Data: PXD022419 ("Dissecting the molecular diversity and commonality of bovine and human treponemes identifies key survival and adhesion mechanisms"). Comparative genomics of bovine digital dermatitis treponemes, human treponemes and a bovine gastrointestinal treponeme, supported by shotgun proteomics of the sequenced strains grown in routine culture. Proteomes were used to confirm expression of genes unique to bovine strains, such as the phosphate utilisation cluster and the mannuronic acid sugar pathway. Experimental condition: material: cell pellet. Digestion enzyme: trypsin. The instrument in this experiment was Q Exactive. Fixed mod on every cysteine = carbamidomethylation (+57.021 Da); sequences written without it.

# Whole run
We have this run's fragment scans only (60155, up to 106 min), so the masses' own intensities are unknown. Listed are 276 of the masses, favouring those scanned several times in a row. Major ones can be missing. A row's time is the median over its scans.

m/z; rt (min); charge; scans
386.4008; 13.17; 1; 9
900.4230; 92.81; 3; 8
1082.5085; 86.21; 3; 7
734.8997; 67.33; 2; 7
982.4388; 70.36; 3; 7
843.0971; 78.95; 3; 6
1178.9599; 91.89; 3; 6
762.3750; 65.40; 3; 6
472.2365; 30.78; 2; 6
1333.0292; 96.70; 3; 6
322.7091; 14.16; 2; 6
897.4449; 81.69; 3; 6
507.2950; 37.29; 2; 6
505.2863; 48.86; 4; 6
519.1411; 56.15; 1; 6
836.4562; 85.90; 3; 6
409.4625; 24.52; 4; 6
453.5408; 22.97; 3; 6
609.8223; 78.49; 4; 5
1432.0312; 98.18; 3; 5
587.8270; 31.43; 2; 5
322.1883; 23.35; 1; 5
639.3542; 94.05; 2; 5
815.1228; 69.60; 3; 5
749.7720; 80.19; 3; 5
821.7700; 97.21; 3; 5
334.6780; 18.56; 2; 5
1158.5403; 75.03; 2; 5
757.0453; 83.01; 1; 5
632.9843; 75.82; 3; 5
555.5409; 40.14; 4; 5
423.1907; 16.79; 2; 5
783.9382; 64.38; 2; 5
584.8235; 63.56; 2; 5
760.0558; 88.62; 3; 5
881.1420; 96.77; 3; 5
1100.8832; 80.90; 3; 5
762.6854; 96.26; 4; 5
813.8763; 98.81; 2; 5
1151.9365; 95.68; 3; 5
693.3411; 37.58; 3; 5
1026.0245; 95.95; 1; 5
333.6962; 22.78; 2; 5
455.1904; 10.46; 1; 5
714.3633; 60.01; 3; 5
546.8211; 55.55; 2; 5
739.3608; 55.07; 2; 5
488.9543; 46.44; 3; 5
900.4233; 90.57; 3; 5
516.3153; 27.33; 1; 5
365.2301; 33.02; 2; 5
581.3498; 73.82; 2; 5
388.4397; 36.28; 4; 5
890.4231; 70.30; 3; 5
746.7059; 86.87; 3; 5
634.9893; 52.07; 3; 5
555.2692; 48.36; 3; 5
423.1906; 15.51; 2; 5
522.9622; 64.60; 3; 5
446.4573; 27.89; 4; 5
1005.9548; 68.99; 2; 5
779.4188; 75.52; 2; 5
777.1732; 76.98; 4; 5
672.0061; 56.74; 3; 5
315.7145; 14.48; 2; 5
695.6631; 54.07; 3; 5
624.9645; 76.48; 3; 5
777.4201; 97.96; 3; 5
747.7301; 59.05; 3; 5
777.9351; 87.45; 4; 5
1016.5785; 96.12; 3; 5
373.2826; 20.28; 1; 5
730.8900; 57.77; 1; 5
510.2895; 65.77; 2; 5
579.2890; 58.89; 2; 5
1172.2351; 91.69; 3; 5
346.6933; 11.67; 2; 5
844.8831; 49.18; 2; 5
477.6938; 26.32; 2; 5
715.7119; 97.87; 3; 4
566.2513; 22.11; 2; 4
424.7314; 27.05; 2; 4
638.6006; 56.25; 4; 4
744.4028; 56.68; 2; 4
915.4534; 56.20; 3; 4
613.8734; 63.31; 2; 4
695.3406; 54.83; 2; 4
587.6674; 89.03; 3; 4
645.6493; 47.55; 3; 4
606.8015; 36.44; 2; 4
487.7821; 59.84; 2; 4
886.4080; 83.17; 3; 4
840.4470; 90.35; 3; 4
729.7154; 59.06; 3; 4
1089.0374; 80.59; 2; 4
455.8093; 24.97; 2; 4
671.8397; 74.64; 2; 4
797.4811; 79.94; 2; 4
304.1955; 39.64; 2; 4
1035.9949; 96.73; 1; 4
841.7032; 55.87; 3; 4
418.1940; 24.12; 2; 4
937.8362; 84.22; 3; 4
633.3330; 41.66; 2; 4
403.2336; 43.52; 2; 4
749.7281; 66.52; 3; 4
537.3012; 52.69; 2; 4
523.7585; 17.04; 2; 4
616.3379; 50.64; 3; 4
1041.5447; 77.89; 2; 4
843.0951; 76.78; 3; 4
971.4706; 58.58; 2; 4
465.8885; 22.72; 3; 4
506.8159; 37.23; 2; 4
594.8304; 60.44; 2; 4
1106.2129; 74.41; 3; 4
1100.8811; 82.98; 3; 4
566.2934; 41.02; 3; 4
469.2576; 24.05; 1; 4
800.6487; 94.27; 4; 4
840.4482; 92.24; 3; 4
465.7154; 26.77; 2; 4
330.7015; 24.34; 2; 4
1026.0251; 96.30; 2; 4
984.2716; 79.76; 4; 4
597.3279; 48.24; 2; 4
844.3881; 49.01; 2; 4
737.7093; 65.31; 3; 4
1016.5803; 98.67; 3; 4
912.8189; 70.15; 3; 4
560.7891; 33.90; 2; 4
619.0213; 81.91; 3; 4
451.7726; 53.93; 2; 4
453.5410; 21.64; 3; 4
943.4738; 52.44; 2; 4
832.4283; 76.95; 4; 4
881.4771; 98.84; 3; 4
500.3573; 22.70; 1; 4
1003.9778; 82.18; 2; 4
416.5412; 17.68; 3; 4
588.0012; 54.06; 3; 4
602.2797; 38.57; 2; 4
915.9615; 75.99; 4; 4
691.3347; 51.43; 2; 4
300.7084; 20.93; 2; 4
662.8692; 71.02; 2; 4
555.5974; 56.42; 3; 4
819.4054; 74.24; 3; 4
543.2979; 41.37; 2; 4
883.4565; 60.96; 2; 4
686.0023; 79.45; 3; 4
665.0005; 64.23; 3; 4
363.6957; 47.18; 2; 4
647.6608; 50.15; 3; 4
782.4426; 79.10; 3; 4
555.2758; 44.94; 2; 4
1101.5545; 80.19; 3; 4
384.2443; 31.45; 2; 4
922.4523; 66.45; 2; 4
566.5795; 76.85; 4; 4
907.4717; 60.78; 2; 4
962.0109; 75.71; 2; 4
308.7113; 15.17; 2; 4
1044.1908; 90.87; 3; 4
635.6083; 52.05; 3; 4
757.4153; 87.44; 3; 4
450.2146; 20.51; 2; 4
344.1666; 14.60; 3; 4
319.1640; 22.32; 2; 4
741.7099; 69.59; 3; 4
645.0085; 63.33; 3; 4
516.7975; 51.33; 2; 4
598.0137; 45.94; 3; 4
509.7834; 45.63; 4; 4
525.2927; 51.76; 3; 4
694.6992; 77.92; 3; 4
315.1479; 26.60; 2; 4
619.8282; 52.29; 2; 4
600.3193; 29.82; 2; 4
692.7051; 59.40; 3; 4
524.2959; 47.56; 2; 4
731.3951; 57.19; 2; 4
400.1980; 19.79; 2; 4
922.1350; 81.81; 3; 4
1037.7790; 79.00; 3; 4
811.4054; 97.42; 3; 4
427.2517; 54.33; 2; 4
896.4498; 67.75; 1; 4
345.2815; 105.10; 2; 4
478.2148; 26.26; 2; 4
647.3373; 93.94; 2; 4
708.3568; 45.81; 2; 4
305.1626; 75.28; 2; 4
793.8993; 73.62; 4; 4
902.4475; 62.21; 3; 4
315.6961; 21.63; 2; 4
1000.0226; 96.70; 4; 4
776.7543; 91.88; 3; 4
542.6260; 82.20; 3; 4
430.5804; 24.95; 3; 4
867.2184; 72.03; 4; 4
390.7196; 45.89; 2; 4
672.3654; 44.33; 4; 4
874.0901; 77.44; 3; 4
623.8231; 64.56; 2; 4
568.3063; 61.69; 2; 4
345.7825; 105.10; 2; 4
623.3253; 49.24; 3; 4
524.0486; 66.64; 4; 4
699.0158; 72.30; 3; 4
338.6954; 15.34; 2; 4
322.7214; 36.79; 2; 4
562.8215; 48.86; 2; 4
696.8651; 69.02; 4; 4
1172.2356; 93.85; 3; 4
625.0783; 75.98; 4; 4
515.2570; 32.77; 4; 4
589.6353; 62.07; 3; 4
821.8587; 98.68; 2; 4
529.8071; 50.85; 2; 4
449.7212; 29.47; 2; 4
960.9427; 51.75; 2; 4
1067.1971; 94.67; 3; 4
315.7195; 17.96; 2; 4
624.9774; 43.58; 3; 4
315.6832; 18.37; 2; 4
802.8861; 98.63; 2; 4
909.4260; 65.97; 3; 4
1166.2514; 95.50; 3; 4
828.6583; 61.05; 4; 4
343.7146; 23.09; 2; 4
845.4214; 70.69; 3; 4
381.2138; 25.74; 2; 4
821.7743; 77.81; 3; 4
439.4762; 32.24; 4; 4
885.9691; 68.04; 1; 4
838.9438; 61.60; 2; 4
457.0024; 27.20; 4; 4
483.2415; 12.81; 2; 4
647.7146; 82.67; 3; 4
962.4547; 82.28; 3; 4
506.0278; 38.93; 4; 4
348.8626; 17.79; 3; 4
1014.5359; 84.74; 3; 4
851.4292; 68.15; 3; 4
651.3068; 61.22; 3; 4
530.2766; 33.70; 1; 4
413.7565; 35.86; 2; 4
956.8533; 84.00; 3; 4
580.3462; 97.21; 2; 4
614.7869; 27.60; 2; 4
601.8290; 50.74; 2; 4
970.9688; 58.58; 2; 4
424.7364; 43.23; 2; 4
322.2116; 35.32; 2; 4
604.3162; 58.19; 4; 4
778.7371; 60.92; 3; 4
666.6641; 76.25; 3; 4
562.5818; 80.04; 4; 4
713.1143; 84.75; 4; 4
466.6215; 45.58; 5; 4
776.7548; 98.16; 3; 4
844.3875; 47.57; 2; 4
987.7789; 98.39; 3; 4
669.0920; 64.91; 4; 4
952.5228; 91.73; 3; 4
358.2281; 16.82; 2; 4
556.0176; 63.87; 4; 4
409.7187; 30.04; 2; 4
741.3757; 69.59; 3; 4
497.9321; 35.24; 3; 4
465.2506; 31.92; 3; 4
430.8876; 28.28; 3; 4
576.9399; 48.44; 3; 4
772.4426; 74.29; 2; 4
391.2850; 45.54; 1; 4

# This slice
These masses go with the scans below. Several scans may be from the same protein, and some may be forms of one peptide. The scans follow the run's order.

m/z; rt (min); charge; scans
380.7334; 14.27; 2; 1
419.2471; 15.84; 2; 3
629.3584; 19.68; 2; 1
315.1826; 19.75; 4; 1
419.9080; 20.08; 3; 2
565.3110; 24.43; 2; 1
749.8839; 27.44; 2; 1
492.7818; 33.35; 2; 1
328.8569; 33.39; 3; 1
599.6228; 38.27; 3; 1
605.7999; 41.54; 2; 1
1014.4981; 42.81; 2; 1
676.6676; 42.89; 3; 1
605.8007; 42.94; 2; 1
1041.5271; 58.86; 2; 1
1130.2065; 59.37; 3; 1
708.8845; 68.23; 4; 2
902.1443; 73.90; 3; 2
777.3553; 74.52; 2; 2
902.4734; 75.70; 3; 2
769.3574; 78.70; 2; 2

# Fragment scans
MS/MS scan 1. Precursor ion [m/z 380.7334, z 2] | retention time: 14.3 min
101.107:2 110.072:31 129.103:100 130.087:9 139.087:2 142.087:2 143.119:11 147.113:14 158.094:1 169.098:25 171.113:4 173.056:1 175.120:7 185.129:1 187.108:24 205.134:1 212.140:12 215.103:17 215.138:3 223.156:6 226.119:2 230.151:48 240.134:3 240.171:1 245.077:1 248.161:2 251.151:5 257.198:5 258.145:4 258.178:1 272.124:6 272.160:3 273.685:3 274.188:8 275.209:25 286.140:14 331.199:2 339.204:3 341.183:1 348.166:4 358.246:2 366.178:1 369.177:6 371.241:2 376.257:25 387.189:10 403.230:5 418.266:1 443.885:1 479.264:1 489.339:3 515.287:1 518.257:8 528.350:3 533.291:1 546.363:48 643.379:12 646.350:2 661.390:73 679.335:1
Suggested sequence: VDGLTKK (secure)
Assigned peaks:
| m/z | ion |
|---|---|
| 129.103 | y1-H2O |
| 661.390 | y6 |
| 230.151 | TK internal |
| 546.363 | y5 |
| 275.209 | y2 |
| 376.257 | y3 |
| 187.108 | a2 |
| 215.103 | b2 |
| 147.113 | y1 |
| 286.140 | DGL internal |
| 643.379 | y6-H2O |
| 212.140 | TK-H2O internal |
| 143.119 | GL-CO internal |
| 387.189 | DGLT internal |
| 130.087 | y1-NH3 |
| 272.124 | b3 |
| 257.198 | y2-H2O |
| 171.113 | GL internal |
| 489.339 | y4 |
| 272.160 | GLT internal |
| 528.350 | y5-H2O |
| 215.138 | LT internal |
| 273.685 | y5^2 |
| 101.107 | imm. K |
| 331.199 | y6^2 |
| 358.246 | y3-H2O |
| 173.056 | DG internal |
Likely interfering peptide: HLDKKDEVR (3+), giving y1 175.120, b2 251.151, y2 274.188, b3 366.178, y3 403.230, y4 518.257, y5 646.350

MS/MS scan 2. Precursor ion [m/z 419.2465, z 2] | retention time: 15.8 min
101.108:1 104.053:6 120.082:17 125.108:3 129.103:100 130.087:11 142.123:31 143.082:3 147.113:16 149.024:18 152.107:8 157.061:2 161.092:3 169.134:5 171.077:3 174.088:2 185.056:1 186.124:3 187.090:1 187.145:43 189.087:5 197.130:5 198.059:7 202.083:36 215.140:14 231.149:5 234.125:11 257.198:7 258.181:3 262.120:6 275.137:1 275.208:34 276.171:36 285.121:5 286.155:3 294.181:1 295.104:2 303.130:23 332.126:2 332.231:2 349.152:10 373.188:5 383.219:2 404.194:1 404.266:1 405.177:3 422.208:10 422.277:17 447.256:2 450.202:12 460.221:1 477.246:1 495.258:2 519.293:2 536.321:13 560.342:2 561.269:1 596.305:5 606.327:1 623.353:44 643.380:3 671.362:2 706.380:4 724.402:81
Suggested sequence: ITSNFKK (secure)
Assigned peaks:
| m/z | ion |
|---|---|
| 129.103 | y1-H2O |
| 724.402 | y6 |
| 623.353 | y5 |
| 187.145 | a2 |
| 202.083 | SN internal |
| 276.171 | FK internal |
| 275.208 | y2 |
| 303.130 | TSN internal |
| 422.277 | y3 |
| 120.082 | imm. F |
| 147.113 | y1 |
| 215.140 | b2 |
| 536.321 | y4 |
| 450.202 | TSNF internal |
| 130.087 | y1-NH3 |
| 234.125 | NF-CO internal |
| 349.152 | SNF internal |
| 257.198 | y2-H2O |
| 262.120 | NF internal |
| 189.087 | TS internal |
| 285.121 | TSN-H2O internal |
| 197.130 | b2-H2O |
| 161.092 | TS-CO internal |
| 258.181 | y2-NH3 |
| 171.077 | TS-H2O internal |
| 519.293 | y4-NH3 |
| 174.088 | SN-CO internal |
| 477.246 | SNFK internal |
| 606.327 | y5-NH3 |
| 404.266 | y3-H2O |
| 101.108 | imm. K |

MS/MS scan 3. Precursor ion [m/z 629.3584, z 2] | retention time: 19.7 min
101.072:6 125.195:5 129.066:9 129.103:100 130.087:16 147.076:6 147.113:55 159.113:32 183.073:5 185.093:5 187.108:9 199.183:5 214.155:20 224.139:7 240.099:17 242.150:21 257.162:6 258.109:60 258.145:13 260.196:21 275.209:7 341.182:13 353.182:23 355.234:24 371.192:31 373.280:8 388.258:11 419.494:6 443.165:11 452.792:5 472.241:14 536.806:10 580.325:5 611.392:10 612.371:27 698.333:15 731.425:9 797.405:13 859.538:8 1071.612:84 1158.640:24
Suggested sequence: VSPDKDLEVKK (secure)
Assigned peaks:
| m/z | ion |
|---|---|
| 129.103 | y1-H2O |
| 1071.612 | y9 |
| 147.113 | y1 |
| 159.113 | a2 |
| 1158.640 | y10 |
| 130.087 | y1-NH3 |
| 698.333 | PDKDLE internal |
| 472.241 | DKDL internal |
| 341.182 | PDK internal |
| 187.108 | b2 |
| 731.425 | y6 |
| 275.209 | y2 |

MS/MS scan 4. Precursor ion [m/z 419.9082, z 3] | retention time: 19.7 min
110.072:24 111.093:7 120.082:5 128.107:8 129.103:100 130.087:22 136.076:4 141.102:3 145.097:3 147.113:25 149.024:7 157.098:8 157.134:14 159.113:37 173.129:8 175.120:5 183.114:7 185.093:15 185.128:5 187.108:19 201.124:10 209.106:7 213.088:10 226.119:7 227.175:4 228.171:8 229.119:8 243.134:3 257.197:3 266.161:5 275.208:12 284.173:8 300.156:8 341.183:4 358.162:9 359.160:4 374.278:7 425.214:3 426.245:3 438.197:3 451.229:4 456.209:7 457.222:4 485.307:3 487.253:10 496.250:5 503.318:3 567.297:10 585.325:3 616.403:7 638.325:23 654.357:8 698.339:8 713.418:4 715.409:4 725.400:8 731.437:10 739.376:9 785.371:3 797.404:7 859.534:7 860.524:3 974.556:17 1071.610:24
The same neutral mass as scan 3, at another charge and at about the same time. Shared peaks include that scan's b2, y1, y2, y6 and y9.
Suggested sequence: VSPDKDLEVKK (secure)
Assigned peaks:
| m/z | ion |
|---|---|
| 129.103 | y1-H2O |
| 159.113 | a2 |
| 147.113 | y1 |
| 1071.610 | y9 |
| 130.087 | y1-NH3 |
| 187.108 | b2 |
| 974.556 | y8 |
| 275.208 | y2 |
| 731.437 | y6 |
| 358.162 | DLE internal |
| 698.339 | PDKDLE internal |
| 859.534 | y7 |
| 616.403 | y5 |
| 456.209 | PDKD internal |
| 374.278 | y3 |
| 713.418 | y6-H2O |
| 359.160 | DKD internal |
| 341.183 | PDK internal |
| 257.197 | y2-H2O |
| 485.307 | y4-H2O |
| 503.318 | y4 |
Likely interfering peptide: VTAAASYR (2+), giving y1 175.120, b2 201.124, y3 425.214, y4 496.250, y6 638.325, y7 739.376

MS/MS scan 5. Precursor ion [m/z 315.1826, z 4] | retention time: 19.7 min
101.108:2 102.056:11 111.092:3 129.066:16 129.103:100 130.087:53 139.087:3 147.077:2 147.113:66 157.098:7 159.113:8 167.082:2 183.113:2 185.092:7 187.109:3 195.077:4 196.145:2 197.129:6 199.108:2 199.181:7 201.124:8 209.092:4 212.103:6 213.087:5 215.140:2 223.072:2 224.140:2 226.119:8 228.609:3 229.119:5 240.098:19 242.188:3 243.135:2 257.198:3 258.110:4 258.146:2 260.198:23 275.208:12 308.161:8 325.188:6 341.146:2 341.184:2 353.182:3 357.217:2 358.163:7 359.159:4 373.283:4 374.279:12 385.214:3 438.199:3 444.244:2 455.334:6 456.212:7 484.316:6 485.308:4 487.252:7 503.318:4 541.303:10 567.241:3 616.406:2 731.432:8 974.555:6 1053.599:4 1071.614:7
Same neutral mass as scan 3, in a different charge state and at about the same time. Shared peaks include scan 3's b2, y1, y2, y6 and y9.
Suggested sequence: VSPDKDLEVKK (secure)
Assigned peaks:
| m/z | ion |
|---|---|
| 129.103 | y1-H2O |
| 147.113 | y1 |
| 130.087 | y1-NH3 |
| 374.279 | y3 |
| 275.208 | y2 |
| 102.056 | imm. E |
| 731.432 | y6 |
| 159.113 | a2 |
| 456.212 | PDKD internal |
| 358.163 | DLE internal |
| 1071.614 | y9 |
| 974.555 | y8 |
| 503.318 | y4 |
| 1053.599 | y9-H2O |
| 485.308 | y4-H2O |
| 359.159 | DKD internal |
| 257.198 | y2-H2O |
| 187.109 | b2 |
| 101.108 | imm. K |
| 357.217 | y6-H2O^2 |
| 616.406 | y5 |
| 341.184 | PDK internal |

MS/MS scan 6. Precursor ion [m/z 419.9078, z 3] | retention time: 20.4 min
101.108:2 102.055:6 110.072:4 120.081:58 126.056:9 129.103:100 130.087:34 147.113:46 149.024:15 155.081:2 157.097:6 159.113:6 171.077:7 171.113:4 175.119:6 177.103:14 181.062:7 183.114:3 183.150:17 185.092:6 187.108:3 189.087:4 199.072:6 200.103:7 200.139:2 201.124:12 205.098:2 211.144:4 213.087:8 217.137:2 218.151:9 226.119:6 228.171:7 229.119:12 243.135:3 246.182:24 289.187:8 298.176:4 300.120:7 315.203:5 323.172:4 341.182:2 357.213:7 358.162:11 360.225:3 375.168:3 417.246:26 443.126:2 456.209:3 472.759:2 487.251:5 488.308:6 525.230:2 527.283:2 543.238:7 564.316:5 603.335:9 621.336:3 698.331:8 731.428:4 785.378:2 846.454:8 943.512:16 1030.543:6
Suggested sequence: KVSPDKDLEVK (secure)
Assigned peaks:
| m/z | ion |
|---|---|
| 129.103 | y1-H2O |
| 147.113 | y1 |
| 130.087 | y1-NH3 |
| 246.182 | y2 |
| 943.512 | y8 |
| 358.162 | DLE internal |
| 603.335 | y5 |
| 698.331 | PDKDLE internal |
| 846.454 | y7 |
| 228.171 | b2 |
| 300.120 | SPD internal |
| 357.213 | y3-H2O |
| 102.055 | imm. E |
| 488.308 | y4 |
| 1030.543 | y9 |
| 315.203 | b3 |
| 211.144 | b2-NH3 |
| 298.176 | b3-NH3 |
| 731.428 | y6 |
| 456.209 | PDKD internal |
| 527.283 | b5 |
| 101.108 | a1 |
| 341.182 | PDK internal |
Likely interfering peptide: ESGFGAAAK (2+), giving y2 218.151, y3 289.187, y4 360.225, y5 417.246, y6 564.316, y7 621.336

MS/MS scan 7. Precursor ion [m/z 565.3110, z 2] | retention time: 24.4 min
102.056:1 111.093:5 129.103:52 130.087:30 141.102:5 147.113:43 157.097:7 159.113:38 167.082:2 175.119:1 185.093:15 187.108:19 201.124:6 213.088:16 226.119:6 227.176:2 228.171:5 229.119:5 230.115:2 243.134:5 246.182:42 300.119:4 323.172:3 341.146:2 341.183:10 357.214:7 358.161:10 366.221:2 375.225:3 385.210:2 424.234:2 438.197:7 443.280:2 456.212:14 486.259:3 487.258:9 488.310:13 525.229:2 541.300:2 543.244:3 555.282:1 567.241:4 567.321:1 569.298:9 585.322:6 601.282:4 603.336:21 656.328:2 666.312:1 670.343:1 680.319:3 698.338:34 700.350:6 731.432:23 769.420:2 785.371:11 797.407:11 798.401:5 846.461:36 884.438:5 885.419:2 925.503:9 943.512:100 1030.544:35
Compared with scan 5, the neutral mass is about 128.09 Da lighter. Recurring here: that scan's b2 and y1. Moved by the same mass: that scan's y3 to 246.182 (y2 here), y4 to 375.225 (y3 here), y5 to 488.310 (y4 here), y6 to 603.336 (y5 here), y8 to 846.461 (y7 here).
Suggested sequence: VSPDKDLEVK (secure)
Assigned peaks:
| m/z | ion |
|---|---|
| 943.512 | y8 |
| 129.103 | y1-H2O |
| 147.113 | y1 |
| 246.182 | y2 |
| 159.113 | a2 |
| 846.461 | y7 |
| 1030.544 | y9 |
| 698.338 | PDKDLE internal |
| 130.087 | y1-NH3 |
| 731.432 | y6 |
| 603.336 | y5 |
| 187.108 | b2 |
| 213.088 | PD internal |
| 185.093 | SP internal |
| 456.212 | PDKD internal |
| 488.310 | y4 |
| 358.161 | DLE internal |
| 341.183 | PDK internal |
| 569.298 | PDKDL internal |
| 925.503 | y8-H2O |
| 157.097 | SP-CO internal |
| 357.214 | y3-H2O |
| 585.322 | y5-H2O |
| 201.124 | DL-CO internal |
| 229.119 | DL internal |
| 884.438 | b8 |
| 228.171 | y2-H2O |
| 243.134 | LE internal |
| 300.119 | SPD internal |
| 486.259 | KDLE internal |
| 375.225 | y3 |
| 167.082 | SP-H2O internal |
| 366.221 | y6^2 |
| 102.056 | imm. E |

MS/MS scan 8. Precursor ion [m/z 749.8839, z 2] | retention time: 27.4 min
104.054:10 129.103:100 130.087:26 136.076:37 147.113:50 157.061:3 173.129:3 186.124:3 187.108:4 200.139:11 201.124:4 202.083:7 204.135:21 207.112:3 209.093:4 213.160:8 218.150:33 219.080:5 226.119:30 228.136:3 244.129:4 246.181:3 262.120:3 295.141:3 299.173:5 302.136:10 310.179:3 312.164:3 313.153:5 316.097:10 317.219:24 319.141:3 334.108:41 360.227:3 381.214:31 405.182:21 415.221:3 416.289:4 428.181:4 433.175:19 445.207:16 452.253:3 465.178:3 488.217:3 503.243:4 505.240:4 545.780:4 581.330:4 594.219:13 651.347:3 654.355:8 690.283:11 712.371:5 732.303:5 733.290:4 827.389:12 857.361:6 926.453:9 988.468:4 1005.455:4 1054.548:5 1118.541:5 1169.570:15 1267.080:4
Suggested sequence: SNKDKVDMSIYAK (secure)
Assigned peaks:
| m/z | ion |
|---|---|
| 129.103 | y1-H2O |
| 147.113 | y1 |
| 334.108 | DMS internal |
| 136.076 | imm. Y |
| 218.150 | y2 |
| 381.214 | y3 |
| 130.087 | y1-NH3 |
| 433.175 | VDMS internal |
| 445.207 | b4 |
| 1169.570 | y10 |
| 827.389 | y7 |
| 200.139 | y2-H2O |
| 104.054 | imm. M |
| 316.097 | DMS-H2O internal |
| 926.453 | y8 |
| 654.355 | b6-H2O |
| 202.083 | b2 |
| 1118.541 | b10 |
| 313.153 | b3-NH3 |
| 219.080 | MS internal |
| 712.371 | y6 |
| 1054.548 | y9 |
| 503.243 | b9^2 |
| 1005.455 | b9 |
| 201.124 | y2-NH3 |
| 244.129 | KD internal |
| 428.181 | b4-NH3 |
| 581.330 | y5 |
| 312.164 | b3-H2O |

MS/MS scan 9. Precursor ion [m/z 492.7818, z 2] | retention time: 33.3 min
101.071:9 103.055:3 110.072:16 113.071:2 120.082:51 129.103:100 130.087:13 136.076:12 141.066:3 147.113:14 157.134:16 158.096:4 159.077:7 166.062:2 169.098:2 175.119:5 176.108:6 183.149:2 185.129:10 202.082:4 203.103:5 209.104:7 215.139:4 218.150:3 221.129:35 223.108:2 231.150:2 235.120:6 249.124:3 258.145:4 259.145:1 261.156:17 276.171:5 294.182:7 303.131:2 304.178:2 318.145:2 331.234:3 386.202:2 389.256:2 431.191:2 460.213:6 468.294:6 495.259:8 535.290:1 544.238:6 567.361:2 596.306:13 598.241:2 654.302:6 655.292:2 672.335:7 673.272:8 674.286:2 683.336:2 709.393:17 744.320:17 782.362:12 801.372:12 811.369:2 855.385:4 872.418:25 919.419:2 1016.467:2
Suggested sequence: FKITSNFK (secure)
Assigned peaks:
| m/z | ion |
|---|---|
| 129.103 | y1-H2O |
| 120.082 | imm. F |
| 709.393 | y6 |
| 147.113 | y1 |
| 596.306 | y5 |
| 130.087 | y1-NH3 |
| 495.259 | y4 |
| 294.182 | y2 |
| 276.171 | b2 |
| 389.256 | b3 |
| 303.131 | TSN internal |
| 259.145 | b2-NH3 |

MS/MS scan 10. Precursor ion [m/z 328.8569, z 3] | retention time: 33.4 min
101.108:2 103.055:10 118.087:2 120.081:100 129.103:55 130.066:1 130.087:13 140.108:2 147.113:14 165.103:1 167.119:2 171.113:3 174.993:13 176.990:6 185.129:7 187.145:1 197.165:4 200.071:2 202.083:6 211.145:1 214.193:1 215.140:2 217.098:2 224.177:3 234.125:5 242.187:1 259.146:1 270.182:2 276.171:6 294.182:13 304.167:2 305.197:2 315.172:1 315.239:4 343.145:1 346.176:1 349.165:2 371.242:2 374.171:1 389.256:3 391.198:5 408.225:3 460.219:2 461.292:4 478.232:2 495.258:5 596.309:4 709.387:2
Same neutral mass as scan 9, at another charge and at about the same time. The peaks in common include scan 9's b2, b3, y1, y2, y4, y5 and y6.
Suggested sequence: FKITSNFK (secure)
Assigned peaks:
| m/z | ion |
|---|---|
| 120.081 | imm. F |
| 129.103 | y1-H2O |
| 147.113 | y1 |
| 130.087 | y1-NH3 |
| 294.182 | y2 |
| 276.171 | b2 |
| 202.083 | SN internal |
| 391.198 | y3-NH3 |
| 495.258 | y4 |
| 596.309 | y5 |
| 408.225 | y3 |
| 389.256 | b3 |
| 371.242 | b3-H2O |
| 101.108 | imm. K |
| 478.232 | y4-NH3 |
| 709.387 | y6 |
| 215.140 | IT internal |
| 259.146 | b2-NH3 |
| 242.187 | KI internal |
| 214.193 | KI-CO internal |
| 187.145 | IT-CO internal |

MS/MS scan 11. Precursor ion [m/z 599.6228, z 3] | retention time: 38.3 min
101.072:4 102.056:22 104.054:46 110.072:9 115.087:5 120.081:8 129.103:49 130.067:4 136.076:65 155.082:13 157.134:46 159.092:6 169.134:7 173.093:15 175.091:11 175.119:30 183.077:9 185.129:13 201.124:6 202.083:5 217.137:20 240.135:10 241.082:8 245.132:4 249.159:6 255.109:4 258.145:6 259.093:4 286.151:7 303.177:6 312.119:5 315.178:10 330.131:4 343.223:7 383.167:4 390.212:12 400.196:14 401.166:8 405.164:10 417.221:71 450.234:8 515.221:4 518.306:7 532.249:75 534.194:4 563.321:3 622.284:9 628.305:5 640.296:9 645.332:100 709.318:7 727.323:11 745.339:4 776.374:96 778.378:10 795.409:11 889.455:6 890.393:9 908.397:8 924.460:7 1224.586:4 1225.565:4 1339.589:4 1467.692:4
Suggested sequence: EAEEKASYIMLDNQR (secure)
Assigned peaks:
| m/z | ion |
|---|---|
| 645.332 | y5 |
| 776.374 | y6 |
| 532.249 | y4 |
| 417.221 | y3 |
| 136.076 | imm. Y |
| 104.054 | imm. M |
| 175.119 | y1 |
| 102.056 | a1 |
| 217.137 | IM-CO internal |
| 173.093 | a2 |
| 400.196 | y3-NH3 |
| 727.323 | b7-H2O |
| 240.135 | EK-H2O internal |
| 183.077 | b2-H2O |
| 640.296 | b6-H2O |
| 890.393 | b8-H2O |
| 450.234 | KASY internal |
| 908.397 | b8 |
| 241.082 | EE-H2O internal |
| 286.151 | y2-NH3 |
| 303.177 | y2 |
| 889.455 | y7 |
| 258.145 | EK internal |
| 628.305 | y5-NH3 |
| 312.119 | b3-H2O |
| 245.132 | IM internal |
| 259.093 | EE internal |
| 745.339 | b7 |
| 330.131 | b3 |
| 515.221 | y4-NH3 |
| 101.072 | imm. Q |

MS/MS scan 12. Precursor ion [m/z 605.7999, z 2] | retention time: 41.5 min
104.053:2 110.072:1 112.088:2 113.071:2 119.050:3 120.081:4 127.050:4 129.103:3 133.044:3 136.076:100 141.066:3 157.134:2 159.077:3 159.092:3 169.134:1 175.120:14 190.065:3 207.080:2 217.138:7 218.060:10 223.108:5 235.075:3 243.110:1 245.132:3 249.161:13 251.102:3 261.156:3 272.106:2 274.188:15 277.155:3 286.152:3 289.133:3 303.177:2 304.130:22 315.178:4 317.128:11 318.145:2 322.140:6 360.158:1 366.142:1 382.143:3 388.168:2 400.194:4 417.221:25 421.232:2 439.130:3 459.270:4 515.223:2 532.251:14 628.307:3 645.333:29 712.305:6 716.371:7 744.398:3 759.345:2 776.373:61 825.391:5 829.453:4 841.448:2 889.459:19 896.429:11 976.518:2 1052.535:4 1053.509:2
Relative to scan 11, the neutral mass is about 586.26 Da lighter. Recurring here: that scan's y1, y2, y3, y4, y5, y6 and y7. Shifted by that mass: that scan's b7 to 159.077 (b2 here), b8 to 322.140 (b3 here).
Suggested sequence: ASYIMLDNQR (secure)
Assigned peaks:
| m/z | ion |
|---|---|
| 136.076 | imm. Y |
| 776.373 | y6 |
| 645.333 | y5 |
| 417.221 | y3 |
| 304.130 | b3-H2O |
| 889.459 | y7 |
| 175.120 | y1 |
| 532.251 | y4 |
| 249.161 | YI-CO internal |
| 217.138 | IM-CO internal |
| 322.140 | b3 |
| 223.108 | SY-CO internal |
| 400.194 | y3-NH3 |
| 286.152 | y2-NH3 |
| 245.132 | IM internal |
| 159.077 | b2 |
| 277.155 | YI internal |
| 628.307 | y5-NH3 |
| 251.102 | SY internal |
| 141.066 | b2-H2O |
| 104.053 | imm. M |
| 303.177 | y2 |
| 112.088 | imm. R-NH3 |
| 515.223 | y4-NH3 |
| 759.345 | y6-NH3 |
| 360.158 | MLD internal |
| 243.110 | NQ internal |
Likely interfering peptide: CGVAICYDVR (2+), giving b2 218.060, y2 274.188, b3 317.128, b4 388.168, y5 712.305, y6 825.391, y7 896.429

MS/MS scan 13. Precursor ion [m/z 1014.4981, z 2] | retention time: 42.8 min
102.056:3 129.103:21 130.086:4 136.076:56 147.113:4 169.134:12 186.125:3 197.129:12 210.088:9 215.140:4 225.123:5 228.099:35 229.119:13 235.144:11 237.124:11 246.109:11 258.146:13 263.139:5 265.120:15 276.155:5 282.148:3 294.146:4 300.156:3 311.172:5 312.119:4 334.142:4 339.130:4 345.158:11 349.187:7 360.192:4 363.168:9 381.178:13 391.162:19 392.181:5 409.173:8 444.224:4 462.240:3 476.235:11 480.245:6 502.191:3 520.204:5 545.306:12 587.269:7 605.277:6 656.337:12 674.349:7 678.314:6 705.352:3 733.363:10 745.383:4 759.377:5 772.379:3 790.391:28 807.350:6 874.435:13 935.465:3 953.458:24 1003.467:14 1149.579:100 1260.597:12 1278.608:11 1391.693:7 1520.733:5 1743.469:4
Suggested sequence: GSTYVELEPVYGKEAEEK (secure)
Assigned peaks:
| m/z | ion |
|---|---|
| 1149.579 | y10 |
| 136.076 | imm. Y |
| 228.099 | b3-H2O |
| 790.391 | y7 |
| 953.458 | y8 |
| 129.103 | y1-H2O |
| 391.162 | b4-H2O |
| 265.120 | TY internal |
| 258.146 | y2-H2O |
| 229.119 | VE internal |
| 381.178 | a4 |
| 545.306 | PVYGK internal |
| 197.129 | PV internal |
| 1260.597 | y11-H2O |
| 169.134 | PV-CO internal |
| 235.144 | YV-CO internal |
| 237.124 | TY-CO internal |
| 476.235 | y4 |
| 246.109 | b3 |
| 1278.608 | y11 |
| 733.363 | y6 |
| 409.173 | b4 |
| 587.269 | y5-H2O |
| 674.349 | PVYGKE internal |
| 1391.693 | y12 |
| 349.187 | YGK internal |
| 605.277 | y5 |
| 1520.733 | y13 |
| 276.155 | y2 |
| 392.181 | YVE internal |
| 263.139 | YV internal |
| 147.113 | y1 |
| 360.192 | PVY internal |
| 130.086 | y1-NH3 |
| 102.056 | imm. E |
| 186.125 | GK internal |
| 772.379 | y7-H2O |

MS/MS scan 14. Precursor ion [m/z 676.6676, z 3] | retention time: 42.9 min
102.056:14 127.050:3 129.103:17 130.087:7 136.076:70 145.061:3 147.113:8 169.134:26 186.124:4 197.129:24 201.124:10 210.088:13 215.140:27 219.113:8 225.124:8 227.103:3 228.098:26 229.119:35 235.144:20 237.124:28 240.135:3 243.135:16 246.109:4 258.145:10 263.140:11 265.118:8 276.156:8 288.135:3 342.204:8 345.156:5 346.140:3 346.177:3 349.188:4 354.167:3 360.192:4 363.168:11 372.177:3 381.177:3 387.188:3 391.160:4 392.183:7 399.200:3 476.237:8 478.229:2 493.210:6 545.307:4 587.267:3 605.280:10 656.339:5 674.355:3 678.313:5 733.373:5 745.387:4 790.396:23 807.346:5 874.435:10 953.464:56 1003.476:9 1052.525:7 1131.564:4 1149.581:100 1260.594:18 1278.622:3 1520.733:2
The same neutral mass as scan 13, in a different charge state and at about the same time. The peaks in common include scan 13's y2, y4, y5, y6, y7, y8, y10 and y11.
Suggested sequence: GSTYVELEPVYGKEAEEK (secure)
Assigned peaks:
| m/z | ion |
|---|---|
| 1149.581 | y10 |
| 136.076 | imm. Y |
| 953.464 | y8 |
| 229.119 | VE internal |
| 237.124 | TY-CO internal |
| 215.140 | EL-CO internal |
| 228.098 | b3-H2O |
| 169.134 | PV-CO internal |
| 197.129 | PV internal |
| 790.396 | y7 |
| 235.144 | YV-CO internal |
| 129.103 | y1-H2O |
| 243.135 | EL internal |
| 102.056 | imm. E |
| 263.140 | YV internal |
| 201.124 | VE-CO internal |
| 605.280 | y5 |
| 258.145 | y2-H2O |
| 342.204 | VEL internal |
| 476.237 | y4 |
| 225.124 | EL-H2O internal |
| 147.113 | y1 |
| 265.118 | TY internal |
| 276.156 | y2 |
| 1052.525 | y9 |
| 392.183 | YVE internal |
| 130.087 | y1-NH3 |
| 733.373 | y6 |
| 246.109 | b3 |
| 1131.564 | y10-H2O |
| 545.307 | PVYGK internal |
| 186.124 | GK internal |
| 391.160 | b4-H2O |
| 349.188 | YGK internal |
| 360.192 | PVY internal |
| 372.177 | ELE internal |
| 587.267 | y5-H2O |
| 387.188 | y3-H2O |
| 674.355 | PVYGKE internal |
| 1278.622 | y11 |
| 354.167 | ELE-H2O internal |
| 227.103 | EP internal |
| 145.061 | b2 |
| 127.050 | b2-H2O |
| 478.229 | YGKE internal |

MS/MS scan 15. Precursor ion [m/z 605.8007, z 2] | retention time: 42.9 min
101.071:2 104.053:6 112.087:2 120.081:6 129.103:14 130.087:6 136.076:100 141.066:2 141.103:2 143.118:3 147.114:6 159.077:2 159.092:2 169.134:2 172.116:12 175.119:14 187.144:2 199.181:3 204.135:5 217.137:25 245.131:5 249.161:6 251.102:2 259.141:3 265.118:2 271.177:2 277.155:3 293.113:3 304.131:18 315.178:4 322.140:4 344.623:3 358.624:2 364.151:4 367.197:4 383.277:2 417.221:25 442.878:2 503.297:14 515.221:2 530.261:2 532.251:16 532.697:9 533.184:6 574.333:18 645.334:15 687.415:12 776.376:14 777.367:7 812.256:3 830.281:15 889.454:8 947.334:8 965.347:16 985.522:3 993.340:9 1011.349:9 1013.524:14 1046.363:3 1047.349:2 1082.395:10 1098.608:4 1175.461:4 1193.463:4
Same precursor as scan 12. Shared peaks include scan 12's b2, b3, y1, y3, y4, y5, y6 and y7.
Suggested sequence: ASYIMLDNQR (secure)
Assigned peaks:
| m/z | ion |
|---|---|
| 136.076 | imm. Y |
| 417.221 | y3 |
| 217.137 | IM-CO internal |
| 304.131 | b3-H2O |
| 532.251 | y4 |
| 645.334 | y5 |
| 776.376 | y6 |
| 175.119 | y1 |
| 889.454 | y7 |
| 104.053 | imm. M |
| 249.161 | YI-CO internal |
| 245.131 | IM internal |
| 322.140 | b3 |
| 277.155 | YI internal |
| 101.071 | imm. Q |
| 515.221 | y4-NH3 |
| 159.077 | b2 |
| 141.066 | b2-H2O |
| 251.102 | SY internal |
| 112.087 | imm. R-NH3 |

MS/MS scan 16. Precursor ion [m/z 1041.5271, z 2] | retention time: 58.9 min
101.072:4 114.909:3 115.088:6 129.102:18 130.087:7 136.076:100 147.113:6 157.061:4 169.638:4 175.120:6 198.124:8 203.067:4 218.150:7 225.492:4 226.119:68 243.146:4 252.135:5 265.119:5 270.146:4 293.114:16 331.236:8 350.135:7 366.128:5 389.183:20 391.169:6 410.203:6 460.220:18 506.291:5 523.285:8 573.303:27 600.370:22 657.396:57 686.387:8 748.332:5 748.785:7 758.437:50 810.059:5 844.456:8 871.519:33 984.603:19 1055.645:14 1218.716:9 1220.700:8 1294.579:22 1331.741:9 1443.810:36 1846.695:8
Suggested sequence: SDYEGSPQYALITGPATLAK (secure)
Assigned peaks:
| m/z | ion |
|---|---|
| 136.076 | imm. Y |
| 226.119 | PQ internal |
| 657.396 | y7 |
| 758.437 | y8 |
| 1443.810 | y14 |
| 871.519 | y9 |
| 573.303 | PQYAL internal |
| 600.370 | y6 |
| 389.183 | PQY internal |
| 984.603 | y10 |
| 129.102 | y1-H2O |
| 460.220 | PQYA internal |
| 293.114 | YE internal |
| 1055.645 | y11 |
| 1218.716 | y12 |
| 198.124 | PQ-CO internal |
| 331.236 | y3 |
| 686.387 | PQYALI internal |
| 218.150 | y2 |
| 350.135 | YEG internal |
| 130.087 | y1-NH3 |
| 147.113 | y1 |
| 265.119 | YE-CO internal |
| 366.128 | b3 |
| 252.135 | PAT-H2O internal |
| 203.067 | b2 |
| 270.146 | PAT internal |
| 101.072 | imm. Q |

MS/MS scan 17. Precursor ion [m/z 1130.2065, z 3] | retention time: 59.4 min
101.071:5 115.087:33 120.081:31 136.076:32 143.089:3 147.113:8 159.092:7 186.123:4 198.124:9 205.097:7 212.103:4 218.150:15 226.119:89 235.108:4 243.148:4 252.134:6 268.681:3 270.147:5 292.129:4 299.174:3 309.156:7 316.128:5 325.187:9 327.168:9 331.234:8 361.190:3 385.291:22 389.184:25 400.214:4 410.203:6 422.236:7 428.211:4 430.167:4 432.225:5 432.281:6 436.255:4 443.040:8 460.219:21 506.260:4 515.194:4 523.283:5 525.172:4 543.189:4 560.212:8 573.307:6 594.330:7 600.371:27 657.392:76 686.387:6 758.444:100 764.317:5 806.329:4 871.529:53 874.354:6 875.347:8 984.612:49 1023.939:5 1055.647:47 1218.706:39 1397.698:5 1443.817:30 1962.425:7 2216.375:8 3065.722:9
Compared with scan 16, this peptide measures about 1306.56 Da heavier. Shared peaks include that scan's y6, y7, y8, y9, y10, y11, y12 and y14.
Suggested sequence: FGSNGNWETEGKSDYEGSPQYALITGPATLAK (probable)
Assigned peaks:
| m/z | ion |
|---|---|
| 758.444 | y8 |
| 226.119 | PQ internal |
| 657.392 | y7 |
| 871.529 | y9 |
| 984.612 | y10 |
| 1055.647 | y11 |
| 1218.706 | y12 |
| 136.076 | imm. Y |
| 120.081 | imm. F |
| 1443.817 | y14 |
| 600.371 | y6 |
| 389.184 | PQY internal |
| 460.219 | PQYA internal |
| 218.150 | y2 |
| 327.168 | TGPA internal |
| 198.124 | PQ-CO internal |
| 560.212 | b6-NH3 |
| 147.113 | y1 |
| 331.234 | y3 |
| 159.092 | imm. W |
| 205.097 | b2 |
| 252.134 | PAT-H2O internal |
| 432.281 | y4 |
| 874.354 | b8-H2O |
| 573.307 | PQYAL internal |
| 686.387 | PQYALI internal |
| 270.147 | PAT internal |
| 101.071 | imm. Q |
| 316.128 | WE internal |
| 292.129 | b3 |
| 186.123 | GK internal |
| 235.108 | YA internal |

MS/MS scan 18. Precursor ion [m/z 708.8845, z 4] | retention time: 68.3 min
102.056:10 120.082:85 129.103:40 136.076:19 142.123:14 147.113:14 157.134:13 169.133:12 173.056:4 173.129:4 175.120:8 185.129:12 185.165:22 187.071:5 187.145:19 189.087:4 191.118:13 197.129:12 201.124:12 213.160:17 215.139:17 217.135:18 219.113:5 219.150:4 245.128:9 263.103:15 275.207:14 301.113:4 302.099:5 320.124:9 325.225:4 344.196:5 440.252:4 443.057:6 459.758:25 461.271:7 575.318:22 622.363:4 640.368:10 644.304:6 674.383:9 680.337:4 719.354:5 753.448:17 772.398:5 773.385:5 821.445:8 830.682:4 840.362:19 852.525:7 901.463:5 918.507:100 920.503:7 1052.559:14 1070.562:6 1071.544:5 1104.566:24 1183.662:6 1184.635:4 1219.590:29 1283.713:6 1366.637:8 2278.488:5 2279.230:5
Suggested sequence: ITSEPVKDLSLVLAFDGEPFVNGEKK (secure)
Assigned peaks:
| m/z | ion |
|---|---|
| 918.507 | y8 |
| 120.082 | imm. F |
| 129.103 | y1-H2O |
| 1219.590 | y11 |
| 459.758 | y8^2 |
| 1104.566 | y10 |
| 575.318 | y5 |
| 185.165 | LV-CO internal |
| 187.145 | a2 |
| 217.135 | PF-CO internal |
| 215.139 | b2 |
| 213.160 | LV internal |
| 263.103 | FD internal |
| 275.207 | y2 |
| 1052.559 | b10-H2O |
| 147.113 | y1 |
| 157.134 | LA-CO internal |
| 191.118 | AF-CO internal |
| 197.129 | b2-H2O |
| 201.124 | LS internal |
| 185.129 | LA internal |
| 640.368 | PVKDLS internal |
| 102.056 | imm. E |
| 320.124 | FDG internal |
| 245.128 | PF internal |
| 674.383 | y6 |
| 821.445 | y7 |
| 1366.637 | y12 |
| 461.271 | y4 |
| 1183.662 | b11 |
| 644.304 | PFVNGE internal |
| 1070.562 | b10 |
| 187.071 | GE internal |
| 901.463 | y8-NH3 |
| 344.196 | PFV internal |
| 219.113 | AF internal |
| 719.354 | y13^2 |
| 1071.544 | b20-NH3^2 |
| 302.099 | DGE internal |
| 173.056 | DG internal |
| 189.087 | TS internal |
| 440.252 | PVKD internal |
| 173.129 | LS-CO internal |
| 325.225 | PVK internal |
| 301.113 | NGE internal |

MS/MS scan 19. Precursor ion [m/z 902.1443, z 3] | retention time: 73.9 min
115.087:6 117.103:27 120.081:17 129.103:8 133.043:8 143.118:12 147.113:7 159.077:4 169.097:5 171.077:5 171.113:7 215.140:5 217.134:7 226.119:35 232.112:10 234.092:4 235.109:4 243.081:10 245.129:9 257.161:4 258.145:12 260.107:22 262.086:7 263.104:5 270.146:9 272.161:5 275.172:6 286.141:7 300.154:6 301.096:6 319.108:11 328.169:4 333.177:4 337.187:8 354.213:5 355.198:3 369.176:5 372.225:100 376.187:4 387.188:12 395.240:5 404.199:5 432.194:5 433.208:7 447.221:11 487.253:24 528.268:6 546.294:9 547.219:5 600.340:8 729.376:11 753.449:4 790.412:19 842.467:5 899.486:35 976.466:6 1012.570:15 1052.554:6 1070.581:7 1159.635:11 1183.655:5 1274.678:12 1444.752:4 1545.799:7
Against scan 18, the neutral mass is about 128.10 Da lighter. The peaks in common include scan 18's b2, b10, b11 and y1. Shifted by that mass: scan 18's y4 to 333.177 (y3 here), y5 to 447.221 (y4 here), y6 to 546.294 (y5 here), y8 to 790.412 (y7 here), y10 to 976.466 (y9 here).
Suggested sequence: ITSEPVKDLSLVLAFDGEPFVNGEK (probable)
Assigned peaks:
| m/z | ion |
|---|---|
| 790.412 | y7 |
| 120.081 | imm. F |
| 258.145 | y2-H2O |
| 447.221 | y4 |
| 546.294 | y5 |
| 129.103 | y1-H2O |
| 1070.581 | b10 |
| 147.113 | y1 |
| 1052.554 | b10-H2O |
| 976.466 | y9 |
| 528.268 | b5 |
| 215.140 | b2 |
| 1183.655 | b11 |
| 333.177 | y3 |
Likely interfering peptide: VCTGLDFLGLEIDPQK (2+), giving b2 260.107, y2 275.172, y3 372.225, y4 487.253, y5 600.340, y6 729.376, y7 842.467, y8 899.486, y9 1012.570, y10 1159.635

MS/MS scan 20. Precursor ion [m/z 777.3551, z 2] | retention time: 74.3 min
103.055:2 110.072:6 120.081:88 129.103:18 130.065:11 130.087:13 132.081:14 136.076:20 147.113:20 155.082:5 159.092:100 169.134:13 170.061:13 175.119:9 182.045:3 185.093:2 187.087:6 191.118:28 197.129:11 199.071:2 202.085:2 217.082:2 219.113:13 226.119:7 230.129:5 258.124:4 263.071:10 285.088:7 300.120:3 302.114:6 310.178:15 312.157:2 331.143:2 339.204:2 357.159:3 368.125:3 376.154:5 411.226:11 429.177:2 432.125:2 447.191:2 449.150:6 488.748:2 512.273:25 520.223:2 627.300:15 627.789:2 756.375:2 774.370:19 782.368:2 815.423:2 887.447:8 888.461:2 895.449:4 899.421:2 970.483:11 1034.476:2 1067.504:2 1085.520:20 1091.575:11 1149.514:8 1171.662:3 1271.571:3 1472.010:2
Suggested sequence: FAWDM(ox)LFDTTYK (secure)
Assigned peaks:
| m/z | ion |
|---|---|
| 159.092 | imm. W |
| 120.081 | imm. F |
| 191.118 | a2 |
| 512.273 | y4 |
| 1085.520 | y9-CH4SO |
| 147.113 | y1 |
| 136.076 | imm. Y |
| 774.370 | y6 |
| 129.103 | y1-H2O |
| 310.178 | y2 |
| 627.300 | y5 |
| 219.113 | b2 |
| 130.087 | y1-NH3 |
| 411.226 | y3 |
| 263.071 | DM(ox) internal |
| 1149.514 | y9 |
| 887.447 | y7 |
| 302.114 | WD internal |
| 449.150 | WDM(ox) internal |
| 230.129 | AW-CO internal |
| 376.154 | DM(ox)L internal |
| 258.124 | AW internal |
| 199.071 | DT-H2O internal |
| 520.223 | b4 |
| 217.082 | DT internal |
Likely interfering peptide: VCPVCLGLPGALPVISEEYVR (3+), giving y1 175.119, b3 357.159, y6 782.368, y7 895.449, y9 1091.575

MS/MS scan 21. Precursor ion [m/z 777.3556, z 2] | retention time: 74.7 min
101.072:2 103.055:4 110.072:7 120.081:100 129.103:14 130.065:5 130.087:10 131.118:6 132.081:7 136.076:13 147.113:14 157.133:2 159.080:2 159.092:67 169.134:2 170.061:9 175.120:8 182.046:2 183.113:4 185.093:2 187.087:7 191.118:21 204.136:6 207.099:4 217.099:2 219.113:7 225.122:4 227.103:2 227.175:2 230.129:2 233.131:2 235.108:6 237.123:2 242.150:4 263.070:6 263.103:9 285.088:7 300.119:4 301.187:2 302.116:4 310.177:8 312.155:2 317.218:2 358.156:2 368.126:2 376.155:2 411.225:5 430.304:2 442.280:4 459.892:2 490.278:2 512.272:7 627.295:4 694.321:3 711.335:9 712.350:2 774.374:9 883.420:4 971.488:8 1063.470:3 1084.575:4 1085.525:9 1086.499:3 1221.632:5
Same precursor as scan 20 and at about the same time. The peaks in common include scan 20's b2, y1, y2, y3, y4, y5 and y6.
Suggested sequence: FAWDM(ox)LFDTTYK (secure)
Assigned peaks:
| m/z | ion |
|---|---|
| 120.081 | imm. F |
| 159.092 | imm. W |
| 191.118 | a2 |
| 147.113 | y1 |
| 129.103 | y1-H2O |
| 136.076 | imm. Y |
| 130.087 | y1-NH3 |
| 263.103 | FD internal |
| 1085.525 | y9-CH4SO |
| 774.374 | y6 |
| 310.177 | y2 |
| 512.272 | y4 |
| 219.113 | b2 |
| 263.070 | DM(ox) internal |
| 235.108 | FD-CO internal |
| 411.225 | y3 |
| 627.295 | y5 |
| 302.116 | WD internal |
| 376.155 | DM(ox)L internal |

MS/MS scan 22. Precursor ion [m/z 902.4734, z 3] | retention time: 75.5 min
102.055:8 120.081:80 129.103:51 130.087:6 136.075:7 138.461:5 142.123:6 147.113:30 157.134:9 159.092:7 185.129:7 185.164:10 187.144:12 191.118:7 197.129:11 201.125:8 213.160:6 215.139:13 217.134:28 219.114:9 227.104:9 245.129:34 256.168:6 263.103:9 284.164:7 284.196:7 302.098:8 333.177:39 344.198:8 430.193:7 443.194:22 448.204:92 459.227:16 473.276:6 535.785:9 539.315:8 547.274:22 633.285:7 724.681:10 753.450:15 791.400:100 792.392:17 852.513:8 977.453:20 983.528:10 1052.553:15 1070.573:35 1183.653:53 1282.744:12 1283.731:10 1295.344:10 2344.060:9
Compared with scan 19, this peptide measures about 0.99 Da heavier. Shared peaks include that scan's b2, b10, b11, y1 and y3. Shifted by that mass: scan 19's y4 to 448.204, y5 to 547.274, y7 to 791.400, y9 to 977.453.
Suggested sequence: ITSEPVKDLSLVLAFDGEPFVN(deam)GEK (probable)
Assigned peaks:
| m/z | ion |
|---|---|
| 791.400 | y7 |
| 448.204 | y4 |
| 120.081 | imm. F |
| 1183.653 | b11 |
| 129.103 | y1-H2O |
| 333.177 | y3 |
| 1070.573 | b10 |
| 245.129 | PF internal |
| 147.113 | y1 |
| 217.134 | PF-CO internal |
| 547.274 | y5 |
| 977.453 | y9 |
| 459.227 | PFVN(deam) internal |
| 1052.553 | b10-H2O |
| 215.139 | b2 |
| 187.144 | a2 |
| 1282.744 | b12 |
| 197.129 | b2-H2O |
| 983.528 | b9 |
| 185.164 | LV-CO internal |
| 157.134 | LA-CO internal |
| 535.785 | b10^2 |
| 263.103 | FD internal |
| 219.114 | AF internal |
| 227.104 | EP internal |
| 302.098 | DGE internal |
| 344.198 | PFV internal |
| 201.125 | LS internal |
| 102.055 | imm. E |
| 185.129 | LA internal |
| 191.118 | AF-CO internal |
| 430.193 | y4-H2O |
| 284.196 | VLA internal |
| 284.164 | b3-H2O |
| 130.087 | y1-NH3 |
| 213.160 | LV internal |

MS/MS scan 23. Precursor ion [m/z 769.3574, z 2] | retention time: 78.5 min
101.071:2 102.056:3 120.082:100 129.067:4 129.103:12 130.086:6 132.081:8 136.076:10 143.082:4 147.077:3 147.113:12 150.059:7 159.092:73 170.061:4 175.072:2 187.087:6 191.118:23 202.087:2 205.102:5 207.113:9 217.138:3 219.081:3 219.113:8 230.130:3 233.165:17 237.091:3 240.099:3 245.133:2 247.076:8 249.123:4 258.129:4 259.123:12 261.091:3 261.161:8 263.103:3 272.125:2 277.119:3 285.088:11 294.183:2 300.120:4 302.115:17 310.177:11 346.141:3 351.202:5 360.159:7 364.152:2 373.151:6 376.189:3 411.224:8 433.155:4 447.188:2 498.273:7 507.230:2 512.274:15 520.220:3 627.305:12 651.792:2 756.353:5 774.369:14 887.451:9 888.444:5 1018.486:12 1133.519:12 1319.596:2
Against scan 20, this peptide measures about 16.00 Da lighter. Shared peaks include that scan's b4, y1, y2, y3, y4, y5, y6 and y7. Shifted by that mass: scan 20's y9 to 1133.519.
Suggested sequence: FAWDMLFDTTYK (secure)
Assigned peaks:
| m/z | ion |
|---|---|
| 120.082 | imm. F |
| 159.092 | imm. W |
| 191.118 | a2 |
| 302.115 | WD internal |
| 233.165 | LF-CO internal |
| 512.274 | y4 |
| 774.369 | y6 |
| 1018.486 | y8 |
| 627.305 | y5 |
| 1133.519 | y9 |
| 147.113 | y1 |
| 129.103 | y1-H2O |
| 310.177 | y2 |
| 136.076 | imm. Y |
| 887.451 | y7 |
| 411.224 | y3 |
| 219.113 | b2 |
| 261.161 | LF internal |
| 247.076 | DM internal |
| 360.159 | DML internal |
| 130.086 | y1-NH3 |
| 373.151 | AWD internal |
| 756.353 | y6-H2O |
| 433.155 | WDM internal |
| 376.189 | LFD internal |
| 520.220 | b4 |
| 346.141 | FDT-H2O internal |
| 219.081 | DM-CO internal |
| 217.138 | ML-CO internal |
| 263.103 | FD internal |
| 245.133 | ML internal |
| 651.792 | y10-NH3^2 |
| 1319.596 | y10 |
| 507.230 | DMLF internal |
| 364.152 | FDT internal |

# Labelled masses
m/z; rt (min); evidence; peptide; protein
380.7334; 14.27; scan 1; VDGLTKK; Major surface protein (A0AAE6IVI7)
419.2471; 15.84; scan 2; ITSNFKK; Major surface protein (A0AAE6IVI7)
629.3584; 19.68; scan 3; VSPDKDLEVKK; Major surface protein (A0AAE6IVI7)
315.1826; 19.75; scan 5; VSPDKDLEVKK; Major surface protein (A0AAE6IVI7)
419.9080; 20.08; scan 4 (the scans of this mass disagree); VSPDKDLEVKK; Major surface protein (A0AAE6IVI7)
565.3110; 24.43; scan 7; VSPDKDLEVK; Major surface protein (A0AAE6IVI7)
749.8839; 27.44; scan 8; SNKDKVDMSIYAK; Major surface protein (A0AAE6IVI7)
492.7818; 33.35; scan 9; FKITSNFK; Major surface protein (A0AAE6IVI7)
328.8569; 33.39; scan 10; FKITSNFK; Major surface protein (A0AAE6IVI7)
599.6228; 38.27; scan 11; EAEEKASYIMLDNQR; Major surface protein (A0AAE6IVI7)
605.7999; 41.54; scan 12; ASYIMLDNQR; Major surface protein (A0AAE6IVI7)
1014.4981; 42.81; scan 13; GSTYVELEPVYGKEAEEK; Major surface protein (A0AAE6IVI7)
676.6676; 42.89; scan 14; GSTYVELEPVYGKEAEEK; Major surface protein (A0AAE6IVI7)
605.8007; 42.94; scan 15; ASYIMLDNQR; Major surface protein (A0AAE6IVI7)
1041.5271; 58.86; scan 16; SDYEGSPQYALITGPATLAK; Major surface protein (A0AAE6IVI7)
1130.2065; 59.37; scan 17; FGSNGNWETEGKSDYEGSPQYALITGPATLAK; Major surface protein (A0AAE6IVI7)
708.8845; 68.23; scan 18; ITSEPVKDLSLVLAFDGEPFVNGEKK; Major surface protein (A0AAE6IVI7)
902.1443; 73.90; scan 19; ITSEPVKDLSLVLAFDGEPFVNGEK; Major surface protein (A0AAE6IVI7)
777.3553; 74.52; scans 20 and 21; FAWDM(ox)LFDTTYK; Major surface protein (A0AAE6IVI7)
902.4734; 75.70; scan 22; ITSEPVKDLSLVLAFDGEPFVN(deam)GEK; Major surface protein (A0AAE6IVI7)
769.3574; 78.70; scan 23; FAWDMLFDTTYK; Major surface protein (A0AAE6IVI7)

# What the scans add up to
- Scans 1, 2, 3, 4, 5, 6, 7, 8, 9, 10, 11, 12, 13, 14, 15, 16, 17, 18, 19, 20, 21, 22 and 23: 15 peptides of Major surface protein (FUT82_13720, A0AAE6IVI7, Treponema phagedenis). These scans cover residues 232-311, 318-324, 385-422 and 439-451 of its 582 residues.